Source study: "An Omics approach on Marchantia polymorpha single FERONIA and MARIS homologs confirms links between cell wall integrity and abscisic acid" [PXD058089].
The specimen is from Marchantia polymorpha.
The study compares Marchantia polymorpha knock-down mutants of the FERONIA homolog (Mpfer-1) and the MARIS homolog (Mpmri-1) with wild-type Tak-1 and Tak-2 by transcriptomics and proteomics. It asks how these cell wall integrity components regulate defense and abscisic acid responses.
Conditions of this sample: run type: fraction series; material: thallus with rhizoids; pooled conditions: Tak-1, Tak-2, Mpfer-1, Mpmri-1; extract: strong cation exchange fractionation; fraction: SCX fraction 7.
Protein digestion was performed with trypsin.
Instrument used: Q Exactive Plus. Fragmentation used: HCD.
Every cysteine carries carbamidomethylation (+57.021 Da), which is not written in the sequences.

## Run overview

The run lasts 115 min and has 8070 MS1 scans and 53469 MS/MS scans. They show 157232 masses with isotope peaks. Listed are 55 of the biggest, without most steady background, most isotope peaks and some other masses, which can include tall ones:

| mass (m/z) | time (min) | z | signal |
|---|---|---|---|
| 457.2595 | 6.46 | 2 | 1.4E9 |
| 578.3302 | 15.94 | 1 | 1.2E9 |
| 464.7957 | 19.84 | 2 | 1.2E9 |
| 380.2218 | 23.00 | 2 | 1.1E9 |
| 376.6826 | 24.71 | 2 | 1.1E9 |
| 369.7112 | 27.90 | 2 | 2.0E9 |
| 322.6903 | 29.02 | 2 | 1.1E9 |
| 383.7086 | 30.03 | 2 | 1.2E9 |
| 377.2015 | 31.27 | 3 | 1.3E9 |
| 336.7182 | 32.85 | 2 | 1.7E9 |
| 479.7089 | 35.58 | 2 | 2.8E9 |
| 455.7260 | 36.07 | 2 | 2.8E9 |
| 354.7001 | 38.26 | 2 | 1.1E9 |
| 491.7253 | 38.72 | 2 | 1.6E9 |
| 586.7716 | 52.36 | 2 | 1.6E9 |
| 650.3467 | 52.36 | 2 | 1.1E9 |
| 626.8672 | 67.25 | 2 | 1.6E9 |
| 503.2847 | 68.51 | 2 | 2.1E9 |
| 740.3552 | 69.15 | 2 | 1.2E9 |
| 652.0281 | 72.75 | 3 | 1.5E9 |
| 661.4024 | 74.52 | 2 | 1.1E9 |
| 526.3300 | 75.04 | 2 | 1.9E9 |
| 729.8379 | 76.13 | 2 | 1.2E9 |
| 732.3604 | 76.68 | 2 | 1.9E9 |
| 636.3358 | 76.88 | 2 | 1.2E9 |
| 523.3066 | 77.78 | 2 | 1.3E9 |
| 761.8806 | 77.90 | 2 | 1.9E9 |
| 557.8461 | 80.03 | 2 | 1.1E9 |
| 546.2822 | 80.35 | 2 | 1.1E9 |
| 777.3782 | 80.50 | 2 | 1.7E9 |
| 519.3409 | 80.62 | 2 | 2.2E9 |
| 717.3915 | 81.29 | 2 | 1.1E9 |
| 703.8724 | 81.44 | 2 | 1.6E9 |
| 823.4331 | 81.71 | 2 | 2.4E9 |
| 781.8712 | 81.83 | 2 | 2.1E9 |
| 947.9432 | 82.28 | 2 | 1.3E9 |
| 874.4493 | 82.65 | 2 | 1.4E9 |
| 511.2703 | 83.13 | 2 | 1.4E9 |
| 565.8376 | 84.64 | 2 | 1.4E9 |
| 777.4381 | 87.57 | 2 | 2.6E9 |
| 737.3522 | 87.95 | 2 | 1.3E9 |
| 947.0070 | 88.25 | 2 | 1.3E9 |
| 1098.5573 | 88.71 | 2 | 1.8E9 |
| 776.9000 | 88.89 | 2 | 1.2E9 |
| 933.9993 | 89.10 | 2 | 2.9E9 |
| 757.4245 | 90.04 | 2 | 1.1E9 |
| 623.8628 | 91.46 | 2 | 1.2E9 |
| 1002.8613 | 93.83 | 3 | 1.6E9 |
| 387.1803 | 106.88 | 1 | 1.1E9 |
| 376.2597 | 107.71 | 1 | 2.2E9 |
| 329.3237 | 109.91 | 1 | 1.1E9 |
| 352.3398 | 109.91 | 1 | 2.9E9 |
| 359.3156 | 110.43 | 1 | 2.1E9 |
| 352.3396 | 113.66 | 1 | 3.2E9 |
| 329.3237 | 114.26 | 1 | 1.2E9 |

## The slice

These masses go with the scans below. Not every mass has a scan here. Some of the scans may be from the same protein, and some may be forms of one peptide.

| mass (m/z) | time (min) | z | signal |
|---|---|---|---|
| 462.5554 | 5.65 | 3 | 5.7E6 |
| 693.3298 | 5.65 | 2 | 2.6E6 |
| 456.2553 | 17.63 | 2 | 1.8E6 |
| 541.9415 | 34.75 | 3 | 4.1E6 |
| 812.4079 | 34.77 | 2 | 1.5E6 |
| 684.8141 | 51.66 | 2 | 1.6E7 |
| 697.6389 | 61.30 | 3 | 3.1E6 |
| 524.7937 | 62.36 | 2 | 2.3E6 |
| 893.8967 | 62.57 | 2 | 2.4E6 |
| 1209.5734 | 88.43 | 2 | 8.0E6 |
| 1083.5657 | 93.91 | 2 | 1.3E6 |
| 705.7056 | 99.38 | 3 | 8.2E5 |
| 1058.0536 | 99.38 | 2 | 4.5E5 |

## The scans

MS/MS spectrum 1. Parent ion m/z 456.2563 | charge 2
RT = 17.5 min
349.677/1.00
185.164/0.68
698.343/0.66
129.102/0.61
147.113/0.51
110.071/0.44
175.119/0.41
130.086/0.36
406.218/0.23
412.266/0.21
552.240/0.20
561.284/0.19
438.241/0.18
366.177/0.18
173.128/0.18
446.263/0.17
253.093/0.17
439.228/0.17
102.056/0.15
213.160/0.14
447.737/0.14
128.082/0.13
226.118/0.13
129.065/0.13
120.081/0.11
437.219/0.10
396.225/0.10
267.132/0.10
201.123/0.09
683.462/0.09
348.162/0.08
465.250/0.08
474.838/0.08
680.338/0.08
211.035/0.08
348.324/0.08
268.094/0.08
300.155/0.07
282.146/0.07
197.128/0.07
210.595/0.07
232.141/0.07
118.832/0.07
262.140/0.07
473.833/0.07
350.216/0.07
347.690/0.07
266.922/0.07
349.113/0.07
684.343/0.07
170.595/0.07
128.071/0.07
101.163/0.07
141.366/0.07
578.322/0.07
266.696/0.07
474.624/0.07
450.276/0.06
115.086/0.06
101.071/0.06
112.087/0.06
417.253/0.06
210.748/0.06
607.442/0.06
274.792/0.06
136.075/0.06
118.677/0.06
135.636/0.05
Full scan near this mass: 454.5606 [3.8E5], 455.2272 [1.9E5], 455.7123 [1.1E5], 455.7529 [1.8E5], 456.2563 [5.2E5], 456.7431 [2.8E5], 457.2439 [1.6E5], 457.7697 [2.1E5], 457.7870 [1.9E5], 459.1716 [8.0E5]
Interpretation: VIHDIADK picked at isotope +1
Posterior probability: 0.99
From: Methionine aminopeptidase (Mp_6g15210, A0AAF6BS89)
Ion assignments:
147.113: y1
262.140: y2
446.263: y4
561.284: y5
698.343: y6
349.677: y6++
406.218: y7++
213.160: b2
350.216: b3
465.250: b4
578.322: b5
129.102: y1-H2O
130.086: y1-NH3
680.338: y6-H2O
185.164: a2
253.093: internal HD
300.155: internal DIA
366.177: internal IHD
110.071: imm. H

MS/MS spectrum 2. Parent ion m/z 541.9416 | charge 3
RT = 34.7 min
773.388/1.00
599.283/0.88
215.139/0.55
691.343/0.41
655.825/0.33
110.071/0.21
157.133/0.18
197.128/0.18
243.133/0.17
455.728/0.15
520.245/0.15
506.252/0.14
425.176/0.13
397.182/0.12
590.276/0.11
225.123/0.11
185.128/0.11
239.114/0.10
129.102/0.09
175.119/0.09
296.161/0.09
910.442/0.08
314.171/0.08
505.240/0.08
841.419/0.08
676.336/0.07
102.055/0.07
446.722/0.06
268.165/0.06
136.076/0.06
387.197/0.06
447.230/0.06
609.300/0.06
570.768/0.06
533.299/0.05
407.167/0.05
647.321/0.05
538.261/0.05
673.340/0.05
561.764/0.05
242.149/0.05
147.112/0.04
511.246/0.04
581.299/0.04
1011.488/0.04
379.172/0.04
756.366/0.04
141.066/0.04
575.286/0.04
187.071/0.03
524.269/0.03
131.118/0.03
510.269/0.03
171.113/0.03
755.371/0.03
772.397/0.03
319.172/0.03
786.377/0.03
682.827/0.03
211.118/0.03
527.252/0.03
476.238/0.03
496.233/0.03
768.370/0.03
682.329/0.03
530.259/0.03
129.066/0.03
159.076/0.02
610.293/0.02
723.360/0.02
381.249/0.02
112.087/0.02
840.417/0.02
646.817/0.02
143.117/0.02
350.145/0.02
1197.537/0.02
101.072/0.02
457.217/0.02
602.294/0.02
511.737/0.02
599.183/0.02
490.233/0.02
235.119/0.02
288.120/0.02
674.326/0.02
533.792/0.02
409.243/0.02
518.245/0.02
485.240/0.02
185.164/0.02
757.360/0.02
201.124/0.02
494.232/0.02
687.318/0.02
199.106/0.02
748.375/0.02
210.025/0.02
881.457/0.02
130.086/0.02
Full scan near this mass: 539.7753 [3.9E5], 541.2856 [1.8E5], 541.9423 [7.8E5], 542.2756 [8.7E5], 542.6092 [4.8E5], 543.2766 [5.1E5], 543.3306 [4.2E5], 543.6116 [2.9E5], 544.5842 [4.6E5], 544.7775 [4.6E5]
Interpretation: ELALGETHPTQQGSR
Posterior probability: 0.99
From: Caspase family p20 domain-containing protein (Mp_6g00900, A0AAF6BM77)
Ion assignments:
175.119: y1
319.172: y3
447.230: y4
575.286: y5
676.336: y6
773.388: y7
387.197: y7++
910.442: y8
455.728: y8++
1011.488: y9
506.252: y9++
570.768: y10++
599.283: y11++
655.825: y12++
691.343: y13++
243.133: b2
314.171: b3
755.371: y7-H2O
756.366: y7-NH3
446.722: y8-H2O++
561.764: y10-H2O++
590.276: y11-H2O++
646.817: y12-H2O++
682.827: y13-NH3++
225.123: b2-H2O
296.161: b3-H2O
409.243: b4-H2O
102.055: a1
215.139: a2
143.117: internal LG-CO
157.133: internal LA-CO
159.076: internal GE-CO
171.113: internal LG
185.128: internal LA
187.071: internal GE
199.106: internal PT
211.118: internal TH-CO
235.119: internal HP
239.114: internal TH
242.149: internal ALG
288.120: internal GET
425.176: internal GETH
101.072: imm. Q
110.071: imm. H
112.087: imm. R-NH3

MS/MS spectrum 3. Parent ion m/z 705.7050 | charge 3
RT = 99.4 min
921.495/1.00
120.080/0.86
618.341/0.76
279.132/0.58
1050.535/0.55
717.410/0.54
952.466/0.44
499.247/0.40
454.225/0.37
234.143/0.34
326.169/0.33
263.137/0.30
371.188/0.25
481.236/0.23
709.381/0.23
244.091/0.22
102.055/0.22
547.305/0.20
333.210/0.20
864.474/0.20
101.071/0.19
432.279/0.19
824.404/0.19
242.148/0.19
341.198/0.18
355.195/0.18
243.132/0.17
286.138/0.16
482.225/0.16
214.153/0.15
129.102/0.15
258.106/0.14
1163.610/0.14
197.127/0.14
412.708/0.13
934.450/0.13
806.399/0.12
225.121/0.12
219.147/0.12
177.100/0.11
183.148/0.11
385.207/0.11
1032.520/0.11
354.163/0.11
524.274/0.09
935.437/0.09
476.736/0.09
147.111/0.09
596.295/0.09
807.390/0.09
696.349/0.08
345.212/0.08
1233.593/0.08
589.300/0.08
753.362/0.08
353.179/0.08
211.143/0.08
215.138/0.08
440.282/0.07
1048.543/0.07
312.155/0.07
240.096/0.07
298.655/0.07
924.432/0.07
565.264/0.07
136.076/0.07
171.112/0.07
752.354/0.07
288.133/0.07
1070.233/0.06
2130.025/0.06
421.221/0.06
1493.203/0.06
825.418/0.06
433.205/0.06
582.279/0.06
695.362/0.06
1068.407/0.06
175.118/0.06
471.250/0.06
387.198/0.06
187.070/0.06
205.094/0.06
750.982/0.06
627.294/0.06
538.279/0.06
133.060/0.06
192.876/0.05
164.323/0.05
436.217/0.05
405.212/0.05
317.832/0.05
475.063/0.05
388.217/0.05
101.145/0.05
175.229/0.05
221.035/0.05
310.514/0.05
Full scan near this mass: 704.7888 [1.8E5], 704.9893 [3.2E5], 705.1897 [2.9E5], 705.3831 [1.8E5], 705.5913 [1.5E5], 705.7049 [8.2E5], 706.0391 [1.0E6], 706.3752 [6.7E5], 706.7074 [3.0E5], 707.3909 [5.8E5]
Interpretation: QLEQPLDQLEGFVADVVSK
Posterior probability: 0.99
From: Caspase family p20 domain-containing protein (Mp_6g00900, A0AAF6BM77)
Ion assignments:
147.111: y1
234.143: y2
333.210: y3
432.279: y4
547.305: y5
618.341: y6
717.410: y7
864.474: y8
921.495: y9
1050.535: y10
1163.610: y11
242.148: b2
371.188: b3
499.247: b4
596.295: b5
709.381: b6
824.404: b7
952.466: b8
129.102: y1-H2O
1032.520: y10-H2O
225.121: b2-NH3
353.179: b3-H2O
354.163: b3-NH3
481.236: b4-H2O
482.225: b4-NH3
806.399: b7-H2O
807.390: b7-NH3
934.450: b8-H2O
935.437: b8-NH3
1233.593: b11-H2O
101.071: a1
214.153: a2
471.250: a4
171.112: internal VA
177.100: internal GF-CO
183.148: internal PL-CO
187.070: internal EG
205.094: internal GF
211.143: internal PL
215.138: internal LE-CO
240.096: internal EQ-H2O
243.132: internal LE
244.091: internal DQ
258.106: internal EQ
286.138: internal VAD
326.169: internal PLD
385.207: internal VADV
433.205: internal EGFV
454.225: internal QPLD
696.349: internal PLDQLE
102.055: imm. E
120.080: imm. F

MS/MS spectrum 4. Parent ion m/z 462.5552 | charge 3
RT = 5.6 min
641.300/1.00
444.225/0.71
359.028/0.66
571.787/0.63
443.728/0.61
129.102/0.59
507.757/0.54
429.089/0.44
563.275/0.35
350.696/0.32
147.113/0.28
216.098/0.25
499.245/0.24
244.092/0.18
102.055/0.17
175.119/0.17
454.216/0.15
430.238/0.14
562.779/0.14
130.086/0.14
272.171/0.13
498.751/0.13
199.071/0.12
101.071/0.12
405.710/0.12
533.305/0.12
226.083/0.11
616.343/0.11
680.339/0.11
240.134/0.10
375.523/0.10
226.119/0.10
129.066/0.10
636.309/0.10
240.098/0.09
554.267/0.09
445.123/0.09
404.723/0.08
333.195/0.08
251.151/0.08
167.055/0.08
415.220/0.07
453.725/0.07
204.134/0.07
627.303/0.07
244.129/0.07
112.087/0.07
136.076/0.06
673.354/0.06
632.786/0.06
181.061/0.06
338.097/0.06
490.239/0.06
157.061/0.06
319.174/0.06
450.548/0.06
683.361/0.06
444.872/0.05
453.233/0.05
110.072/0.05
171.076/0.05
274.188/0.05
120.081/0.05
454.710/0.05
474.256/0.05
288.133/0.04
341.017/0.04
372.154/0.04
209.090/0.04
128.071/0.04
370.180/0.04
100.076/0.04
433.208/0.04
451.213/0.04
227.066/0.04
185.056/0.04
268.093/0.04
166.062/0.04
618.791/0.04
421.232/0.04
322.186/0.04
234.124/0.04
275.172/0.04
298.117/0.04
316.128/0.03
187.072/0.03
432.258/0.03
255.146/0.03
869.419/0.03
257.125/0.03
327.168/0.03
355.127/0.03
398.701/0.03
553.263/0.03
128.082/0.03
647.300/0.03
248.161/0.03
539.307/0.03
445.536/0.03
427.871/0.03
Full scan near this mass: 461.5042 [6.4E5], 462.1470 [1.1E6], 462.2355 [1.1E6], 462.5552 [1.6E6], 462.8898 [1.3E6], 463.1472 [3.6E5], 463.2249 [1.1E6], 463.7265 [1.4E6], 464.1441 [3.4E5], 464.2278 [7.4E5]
Interpretation: NEQQGEGSQRPR
Posterior probability: 0.99
From: Methionine aminopeptidase (Mp_6g15210, A0AAF6BS89)
Ion assignments:
175.119: y1
272.171: y2
322.186: y5++
350.696: y6++
415.220: y7++
443.728: y8++
507.757: y9++
571.787: y10++
636.309: y11++
244.092: b2
372.154: b3
255.146: y2-NH3
539.307: y4-NH3
683.361: y6-NH3
869.419: y8-NH3
498.751: y9-H2O++
499.245: y9-NH3++
562.779: y10-H2O++
563.275: y10-NH3++
627.303: y11-H2O++
226.083: b2-H2O
227.066: b2-NH3
355.127: b3-NH3
216.098: a2
101.071: imm. Q
102.055: imm. E
112.087: imm. R-NH3

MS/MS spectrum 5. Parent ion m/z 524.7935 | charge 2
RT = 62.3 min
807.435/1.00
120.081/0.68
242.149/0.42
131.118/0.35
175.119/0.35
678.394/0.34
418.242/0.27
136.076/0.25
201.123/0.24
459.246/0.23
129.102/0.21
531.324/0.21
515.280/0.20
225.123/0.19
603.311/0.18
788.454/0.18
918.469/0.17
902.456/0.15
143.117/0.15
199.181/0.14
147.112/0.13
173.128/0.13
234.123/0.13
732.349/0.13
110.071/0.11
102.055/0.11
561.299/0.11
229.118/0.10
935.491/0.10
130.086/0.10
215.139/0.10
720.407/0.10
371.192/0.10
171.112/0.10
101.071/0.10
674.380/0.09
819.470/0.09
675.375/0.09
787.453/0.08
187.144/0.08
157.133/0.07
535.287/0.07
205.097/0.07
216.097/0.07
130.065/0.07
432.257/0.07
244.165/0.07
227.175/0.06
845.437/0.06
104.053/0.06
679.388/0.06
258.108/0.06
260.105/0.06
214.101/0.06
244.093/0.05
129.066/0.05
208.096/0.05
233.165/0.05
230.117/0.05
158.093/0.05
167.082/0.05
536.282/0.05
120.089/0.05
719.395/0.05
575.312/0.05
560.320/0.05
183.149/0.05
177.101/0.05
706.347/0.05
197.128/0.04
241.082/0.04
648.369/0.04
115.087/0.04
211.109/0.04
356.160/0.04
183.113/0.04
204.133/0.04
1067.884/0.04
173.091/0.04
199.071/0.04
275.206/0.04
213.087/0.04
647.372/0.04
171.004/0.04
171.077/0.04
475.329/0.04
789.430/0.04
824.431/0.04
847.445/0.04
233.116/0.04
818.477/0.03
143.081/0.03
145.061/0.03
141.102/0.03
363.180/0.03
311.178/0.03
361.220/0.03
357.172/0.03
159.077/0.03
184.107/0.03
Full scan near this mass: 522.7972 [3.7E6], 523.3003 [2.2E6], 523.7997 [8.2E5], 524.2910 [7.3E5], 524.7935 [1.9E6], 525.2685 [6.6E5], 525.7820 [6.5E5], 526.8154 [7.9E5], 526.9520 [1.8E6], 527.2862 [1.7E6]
Interpretation: LQEFLGSVR
Posterior probability: 0.99
From: Caspase family p20 domain-containing protein (Mp_6g00900, A0AAF6BM77)
Ion assignments:
175.119: y1
361.220: y3
418.242: y4
531.324: y5
678.394: y6
807.435: y7
935.491: y8
242.149: b2
371.192: b3
158.093: y1-NH3
789.430: y7-H2O
918.469: y8-NH3
459.246: y8-H2O++
225.123: b2-NH3
101.071: imm. Q
102.055: imm. E
120.081: imm. F

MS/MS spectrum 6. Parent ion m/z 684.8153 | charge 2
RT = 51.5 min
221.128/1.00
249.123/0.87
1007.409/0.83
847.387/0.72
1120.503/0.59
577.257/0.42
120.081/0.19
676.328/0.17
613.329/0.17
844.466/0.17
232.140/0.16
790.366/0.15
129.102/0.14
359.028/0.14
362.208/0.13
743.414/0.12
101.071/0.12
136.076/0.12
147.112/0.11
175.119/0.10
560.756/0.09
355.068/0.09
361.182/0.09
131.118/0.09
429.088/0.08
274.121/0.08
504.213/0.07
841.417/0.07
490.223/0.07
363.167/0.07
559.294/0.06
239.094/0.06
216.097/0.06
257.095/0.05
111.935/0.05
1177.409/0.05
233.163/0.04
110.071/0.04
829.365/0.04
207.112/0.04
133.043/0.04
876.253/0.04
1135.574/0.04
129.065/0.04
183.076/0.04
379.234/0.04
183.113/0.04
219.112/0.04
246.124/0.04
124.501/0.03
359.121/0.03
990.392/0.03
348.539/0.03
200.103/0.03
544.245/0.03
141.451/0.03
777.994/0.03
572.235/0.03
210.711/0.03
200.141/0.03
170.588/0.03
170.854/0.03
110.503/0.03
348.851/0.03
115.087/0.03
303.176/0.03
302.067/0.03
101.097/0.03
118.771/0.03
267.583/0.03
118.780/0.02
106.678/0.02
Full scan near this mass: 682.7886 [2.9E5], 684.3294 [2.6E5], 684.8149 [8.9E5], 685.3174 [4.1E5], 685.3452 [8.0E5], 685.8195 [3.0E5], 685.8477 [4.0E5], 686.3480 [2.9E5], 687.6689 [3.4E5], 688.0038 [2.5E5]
Interpretation: TFLCGNVSEEGR
Posterior probability: 0.99
From: Methionine aminopeptidase (Mp_6g15210, A0AAF6BS89)
Ion assignments:
175.119: y1
232.140: y2
361.182: y3
490.223: y4
577.257: y5
676.328: y6
790.366: y7
847.387: y8
504.213: y9++
1120.503: y10
560.756: y10++
249.123: b2
362.208: b3
990.392: y9-NH3
221.128: a2
274.121: internal LC
120.081: imm. F
133.043: imm. C(cam)

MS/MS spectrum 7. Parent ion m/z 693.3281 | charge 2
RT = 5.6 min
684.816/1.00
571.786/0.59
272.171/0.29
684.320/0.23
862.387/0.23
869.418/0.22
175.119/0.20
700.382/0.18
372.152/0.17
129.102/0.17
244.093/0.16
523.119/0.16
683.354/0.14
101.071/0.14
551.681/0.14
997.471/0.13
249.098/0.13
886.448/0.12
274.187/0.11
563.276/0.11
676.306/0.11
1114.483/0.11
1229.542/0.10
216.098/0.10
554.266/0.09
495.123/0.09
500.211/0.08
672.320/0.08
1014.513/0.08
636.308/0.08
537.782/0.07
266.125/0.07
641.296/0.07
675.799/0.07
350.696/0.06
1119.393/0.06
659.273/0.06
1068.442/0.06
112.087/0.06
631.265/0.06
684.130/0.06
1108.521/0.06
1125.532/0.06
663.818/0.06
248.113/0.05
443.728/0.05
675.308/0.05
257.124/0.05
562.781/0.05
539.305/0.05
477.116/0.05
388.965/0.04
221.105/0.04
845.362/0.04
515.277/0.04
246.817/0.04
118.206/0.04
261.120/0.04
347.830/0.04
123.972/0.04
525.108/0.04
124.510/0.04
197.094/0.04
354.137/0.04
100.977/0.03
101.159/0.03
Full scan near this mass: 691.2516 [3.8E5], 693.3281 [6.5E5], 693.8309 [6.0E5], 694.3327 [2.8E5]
The same neutral mass as scan 4, at another charge and at about the same time. Recurring here: that scan's b2, b3, y1, y2, y6++, y8++, y10++ and y11++.
Interpretation: NEQQGEGSQRPR
Posterior probability: 0.99
From: Methionine aminopeptidase (Mp_6g15210, A0AAF6BS89)
Ion assignments:
175.119: y1
272.171: y2
700.382: y6
350.696: y6++
886.448: y8
443.728: y8++
1014.513: y9
571.786: y10++
636.308: y11++
244.093: b2
372.152: b3
500.211: b4
1114.483: b10
539.305: y4-NH3
683.354: y6-NH3
869.418: y8-NH3
1125.532: y10-NH3
562.781: y10-H2O++
563.276: y10-NH3++
354.137: b3-H2O
216.098: a2
684.320: parent-H2O++
684.816: parent-NH3++
257.124: internal QQ
101.071: imm. Q
112.087: imm. R-NH3

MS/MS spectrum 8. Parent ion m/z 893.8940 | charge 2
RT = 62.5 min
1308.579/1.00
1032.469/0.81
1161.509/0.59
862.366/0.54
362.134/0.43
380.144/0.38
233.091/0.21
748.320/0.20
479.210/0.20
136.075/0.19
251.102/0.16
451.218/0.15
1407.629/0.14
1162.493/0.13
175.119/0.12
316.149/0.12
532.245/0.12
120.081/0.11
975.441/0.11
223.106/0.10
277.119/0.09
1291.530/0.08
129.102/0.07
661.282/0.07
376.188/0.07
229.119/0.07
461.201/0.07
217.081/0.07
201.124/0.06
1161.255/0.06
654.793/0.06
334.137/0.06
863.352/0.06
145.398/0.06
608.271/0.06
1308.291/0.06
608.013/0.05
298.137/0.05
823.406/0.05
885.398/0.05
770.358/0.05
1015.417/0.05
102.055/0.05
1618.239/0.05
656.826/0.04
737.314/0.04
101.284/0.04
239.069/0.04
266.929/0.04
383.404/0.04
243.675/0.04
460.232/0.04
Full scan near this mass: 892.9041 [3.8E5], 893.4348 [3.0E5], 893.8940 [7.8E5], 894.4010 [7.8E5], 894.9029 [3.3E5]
Interpretation: YSEVFEGINSENNER
Posterior probability: 0.99
From: non-specific serine/threonine protein kinase (AXG93_1617s1020, A0A176W6M7)
Ion assignments:
175.119: y1
532.245: y4
661.282: y5
748.320: y6
862.366: y7
975.441: y8
1032.469: y9
1161.509: y10
1308.579: y11
654.793: y11++
251.102: b2
380.144: b3
479.210: b4
233.091: b2-H2O
362.134: b3-H2O
461.201: b4-H2O
608.271: b5-H2O
737.314: b6-H2O
223.106: a2
451.218: a4
201.124: internal EV-CO
217.081: internal SE
229.119: internal EV
277.119: internal FE
298.137: internal SEV-H2O
316.149: internal SEV
334.137: internal FEG
376.188: internal EVF
102.055: imm. E
120.081: imm. F
136.075: imm. Y

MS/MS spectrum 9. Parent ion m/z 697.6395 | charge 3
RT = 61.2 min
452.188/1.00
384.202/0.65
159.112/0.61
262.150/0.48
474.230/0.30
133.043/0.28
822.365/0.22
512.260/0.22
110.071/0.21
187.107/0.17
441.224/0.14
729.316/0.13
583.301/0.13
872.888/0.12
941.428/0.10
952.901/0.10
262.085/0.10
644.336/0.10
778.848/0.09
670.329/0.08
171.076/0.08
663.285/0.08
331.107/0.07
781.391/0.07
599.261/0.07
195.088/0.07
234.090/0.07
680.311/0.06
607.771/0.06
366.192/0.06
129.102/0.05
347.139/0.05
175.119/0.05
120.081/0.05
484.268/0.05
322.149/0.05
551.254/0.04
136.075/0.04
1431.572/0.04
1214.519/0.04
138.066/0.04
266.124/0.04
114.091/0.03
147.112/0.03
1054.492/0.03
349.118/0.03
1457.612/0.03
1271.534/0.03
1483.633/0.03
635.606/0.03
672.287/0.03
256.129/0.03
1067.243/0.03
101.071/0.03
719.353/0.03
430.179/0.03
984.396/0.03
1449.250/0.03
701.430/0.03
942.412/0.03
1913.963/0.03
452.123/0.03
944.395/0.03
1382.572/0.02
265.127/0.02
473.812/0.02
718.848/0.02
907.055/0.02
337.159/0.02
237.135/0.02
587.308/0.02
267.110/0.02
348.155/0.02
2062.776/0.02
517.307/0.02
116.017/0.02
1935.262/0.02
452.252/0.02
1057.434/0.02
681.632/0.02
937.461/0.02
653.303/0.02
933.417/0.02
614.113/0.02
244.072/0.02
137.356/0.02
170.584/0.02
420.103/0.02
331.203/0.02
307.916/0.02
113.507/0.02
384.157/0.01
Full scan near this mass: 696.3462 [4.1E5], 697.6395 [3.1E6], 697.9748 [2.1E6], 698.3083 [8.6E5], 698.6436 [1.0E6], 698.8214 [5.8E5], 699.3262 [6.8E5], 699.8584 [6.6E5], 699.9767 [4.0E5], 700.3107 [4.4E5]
Interpretation: SVCTSVNECICHGIPDSR
Posterior probability: 0.99
From: Methionine aminopeptidase (Mp_6g15210, A0AAF6BS89)
Ion assignments:
175.119: y1
262.150: y2
474.230: y4
587.308: y5
644.336: y6
781.391: y7
941.428: y8
607.771: y10++
672.287: y11++
1457.612: y12
729.316: y12++
778.848: y13++
822.365: y14++
872.888: y15++
952.901: y16++
635.606: y16+++
187.107: b2
347.139: b3
599.261: y10-NH3++
663.285: y11-H2O++
944.395: y16-NH3++
430.179: b4-H2O
159.112: a2
195.088: internal HG
234.090: internal CT-CO
244.072: internal CT-H2O
262.085: internal CT
331.107: internal CTS-H2O
349.118: internal CTS
110.071: imm. H
133.043: imm. C(cam)

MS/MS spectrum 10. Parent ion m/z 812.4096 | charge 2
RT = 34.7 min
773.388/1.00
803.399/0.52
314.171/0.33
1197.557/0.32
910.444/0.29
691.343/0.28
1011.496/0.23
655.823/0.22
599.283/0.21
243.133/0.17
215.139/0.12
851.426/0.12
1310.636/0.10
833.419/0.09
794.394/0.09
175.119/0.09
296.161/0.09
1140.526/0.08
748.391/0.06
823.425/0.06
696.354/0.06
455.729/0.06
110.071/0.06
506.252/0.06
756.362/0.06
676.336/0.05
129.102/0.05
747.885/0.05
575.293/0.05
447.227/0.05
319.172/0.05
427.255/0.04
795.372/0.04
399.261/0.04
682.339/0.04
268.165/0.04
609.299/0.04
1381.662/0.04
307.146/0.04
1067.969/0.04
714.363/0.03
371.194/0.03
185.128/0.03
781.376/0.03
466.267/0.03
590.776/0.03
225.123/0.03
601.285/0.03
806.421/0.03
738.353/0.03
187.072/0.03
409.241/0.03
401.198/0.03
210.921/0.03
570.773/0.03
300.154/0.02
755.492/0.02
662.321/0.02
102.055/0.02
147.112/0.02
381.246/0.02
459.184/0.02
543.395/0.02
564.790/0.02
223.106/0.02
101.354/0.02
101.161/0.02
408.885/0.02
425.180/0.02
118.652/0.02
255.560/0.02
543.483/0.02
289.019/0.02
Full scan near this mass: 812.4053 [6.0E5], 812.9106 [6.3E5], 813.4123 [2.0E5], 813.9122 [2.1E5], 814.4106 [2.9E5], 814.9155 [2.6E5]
Same neutral mass as scan 2, at another charge and at about the same time. Shared peaks include that scan's y8, y8++, y9, y9++, y10++, y11++, y12++ and y13++.
Interpretation: ELALGETHPTQQGSR
Posterior probability: 0.99
From: Caspase family p20 domain-containing protein (Mp_6g00900, A0AAF6BM77)
Ion assignments:
175.119: y1
319.172: y3
447.227: y4
575.293: y5
676.336: y6
773.388: y7
910.444: y8
455.729: y8++
1011.496: y9
506.252: y9++
570.773: y10++
1197.557: y11
599.283: y11++
1310.636: y12
655.823: y12++
691.343: y13++
747.885: y14++
243.133: b2
314.171: b3
427.255: b4
714.363: b7
851.426: b8
756.362: y7-NH3
682.339: y13-H2O++
225.123: b2-H2O
296.161: b3-H2O
409.241: b4-H2O
466.267: b5-H2O
696.354: b7-H2O
833.419: b8-H2O
102.055: a1
215.139: a2
399.261: a4
823.425: a8
803.399: parent-H2O++
185.128: internal LA
187.072: internal GE
300.154: internal LGE
371.194: internal ALGE
425.180: internal GETH
110.071: imm. H
748.391: y14++ isotope

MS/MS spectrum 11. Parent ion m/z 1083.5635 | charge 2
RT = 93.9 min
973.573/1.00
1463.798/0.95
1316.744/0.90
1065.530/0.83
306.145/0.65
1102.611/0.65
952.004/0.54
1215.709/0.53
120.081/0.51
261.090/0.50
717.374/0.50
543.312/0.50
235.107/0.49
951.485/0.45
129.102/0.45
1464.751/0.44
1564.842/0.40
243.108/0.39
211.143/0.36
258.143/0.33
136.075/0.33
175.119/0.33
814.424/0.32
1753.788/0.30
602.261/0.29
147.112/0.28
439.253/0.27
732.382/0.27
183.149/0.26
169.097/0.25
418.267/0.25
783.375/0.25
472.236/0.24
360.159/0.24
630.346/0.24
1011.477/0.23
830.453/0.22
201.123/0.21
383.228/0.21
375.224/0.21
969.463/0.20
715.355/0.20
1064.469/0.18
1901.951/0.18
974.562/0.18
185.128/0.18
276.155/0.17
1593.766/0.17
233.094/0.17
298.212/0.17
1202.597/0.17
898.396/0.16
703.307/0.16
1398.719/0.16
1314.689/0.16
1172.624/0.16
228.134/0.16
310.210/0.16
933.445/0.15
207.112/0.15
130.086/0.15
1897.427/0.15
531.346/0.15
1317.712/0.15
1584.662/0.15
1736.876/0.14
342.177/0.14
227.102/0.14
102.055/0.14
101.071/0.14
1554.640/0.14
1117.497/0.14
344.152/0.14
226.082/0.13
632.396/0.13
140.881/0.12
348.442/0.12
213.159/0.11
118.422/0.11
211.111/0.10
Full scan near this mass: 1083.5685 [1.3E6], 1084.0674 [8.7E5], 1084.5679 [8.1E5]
Interpretation: MEVNQTFTIEPMLTIGTIK
Posterior probability: 0.99
From: Methionine aminopeptidase (Mp_6g15210, A0AAF6BS89)
Ion assignments:
147.112: y1
418.267: y4
531.346: y5
632.396: y6
973.573: y9
1102.611: y10
1215.709: y11
1316.744: y12
1463.798: y13
1564.842: y14
261.090: b2
360.159: b3
602.261: b5
703.307: b6
129.102: y1-H2O
130.086: y1-NH3
233.094: a2
342.177: internal VNQ
101.071: imm. Q
102.055: imm. E
120.081: imm. F

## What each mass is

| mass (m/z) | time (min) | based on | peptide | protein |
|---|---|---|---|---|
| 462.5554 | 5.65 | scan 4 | NEQQGEGSQRPR | Methionine aminopeptidase (A0AAF6BS89) |
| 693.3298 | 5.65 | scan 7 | NEQQGEGSQRPR | Methionine aminopeptidase (A0AAF6BS89) |
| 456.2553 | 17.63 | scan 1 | VIHDIADK picked at isotope +1 | Methionine aminopeptidase (A0AAF6BS89) |
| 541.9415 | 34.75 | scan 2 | ELALGETHPTQQGSR | Caspase family p20 domain-containing protein (A0AAF6BM77) |
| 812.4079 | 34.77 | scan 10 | ELALGETHPTQQGSR | Caspase family p20 domain-containing protein (A0AAF6BM77) |
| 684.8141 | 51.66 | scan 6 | TFLCGNVSEEGR | Methionine aminopeptidase (A0AAF6BS89) |
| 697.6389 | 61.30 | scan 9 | SVCTSVNECICHGIPDSR | Methionine aminopeptidase (A0AAF6BS89) |
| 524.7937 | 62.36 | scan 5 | LQEFLGSVR | Caspase family p20 domain-containing protein (A0AAF6BM77) |
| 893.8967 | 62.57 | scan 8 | YSEVFEGINSENNER | non-specific serine/threonine protein kinase (A0A176W6M7) |
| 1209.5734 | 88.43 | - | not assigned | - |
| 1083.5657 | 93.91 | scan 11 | MEVNQTFTIEPMLTIGTIK | Methionine aminopeptidase (A0AAF6BS89) |
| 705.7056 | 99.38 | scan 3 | QLEQPLDQLEGFVADVVSK | Caspase family p20 domain-containing protein (A0AAF6BM77) |
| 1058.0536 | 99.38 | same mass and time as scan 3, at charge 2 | QLEQPLDQLEGFVADVVSK | Caspase family p20 domain-containing protein (A0AAF6BM77) |

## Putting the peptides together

- Scans 1, 4, 6, 7, 9 and 11: 5 peptides of Methionine aminopeptidase (Mp_6g15210, A0AAF6BS89). These scans cover residues 78-89, 187-204, 230-241, 270-277 and 312-330 of its 367 residues.
- Scans 2, 3, 5 and 10: 3 peptides of Caspase family p20 domain-containing protein (Mp_6g00900, A0AAF6BM77). These scans cover residues 266-284, 434-442 and 504-518 of its 807 residues.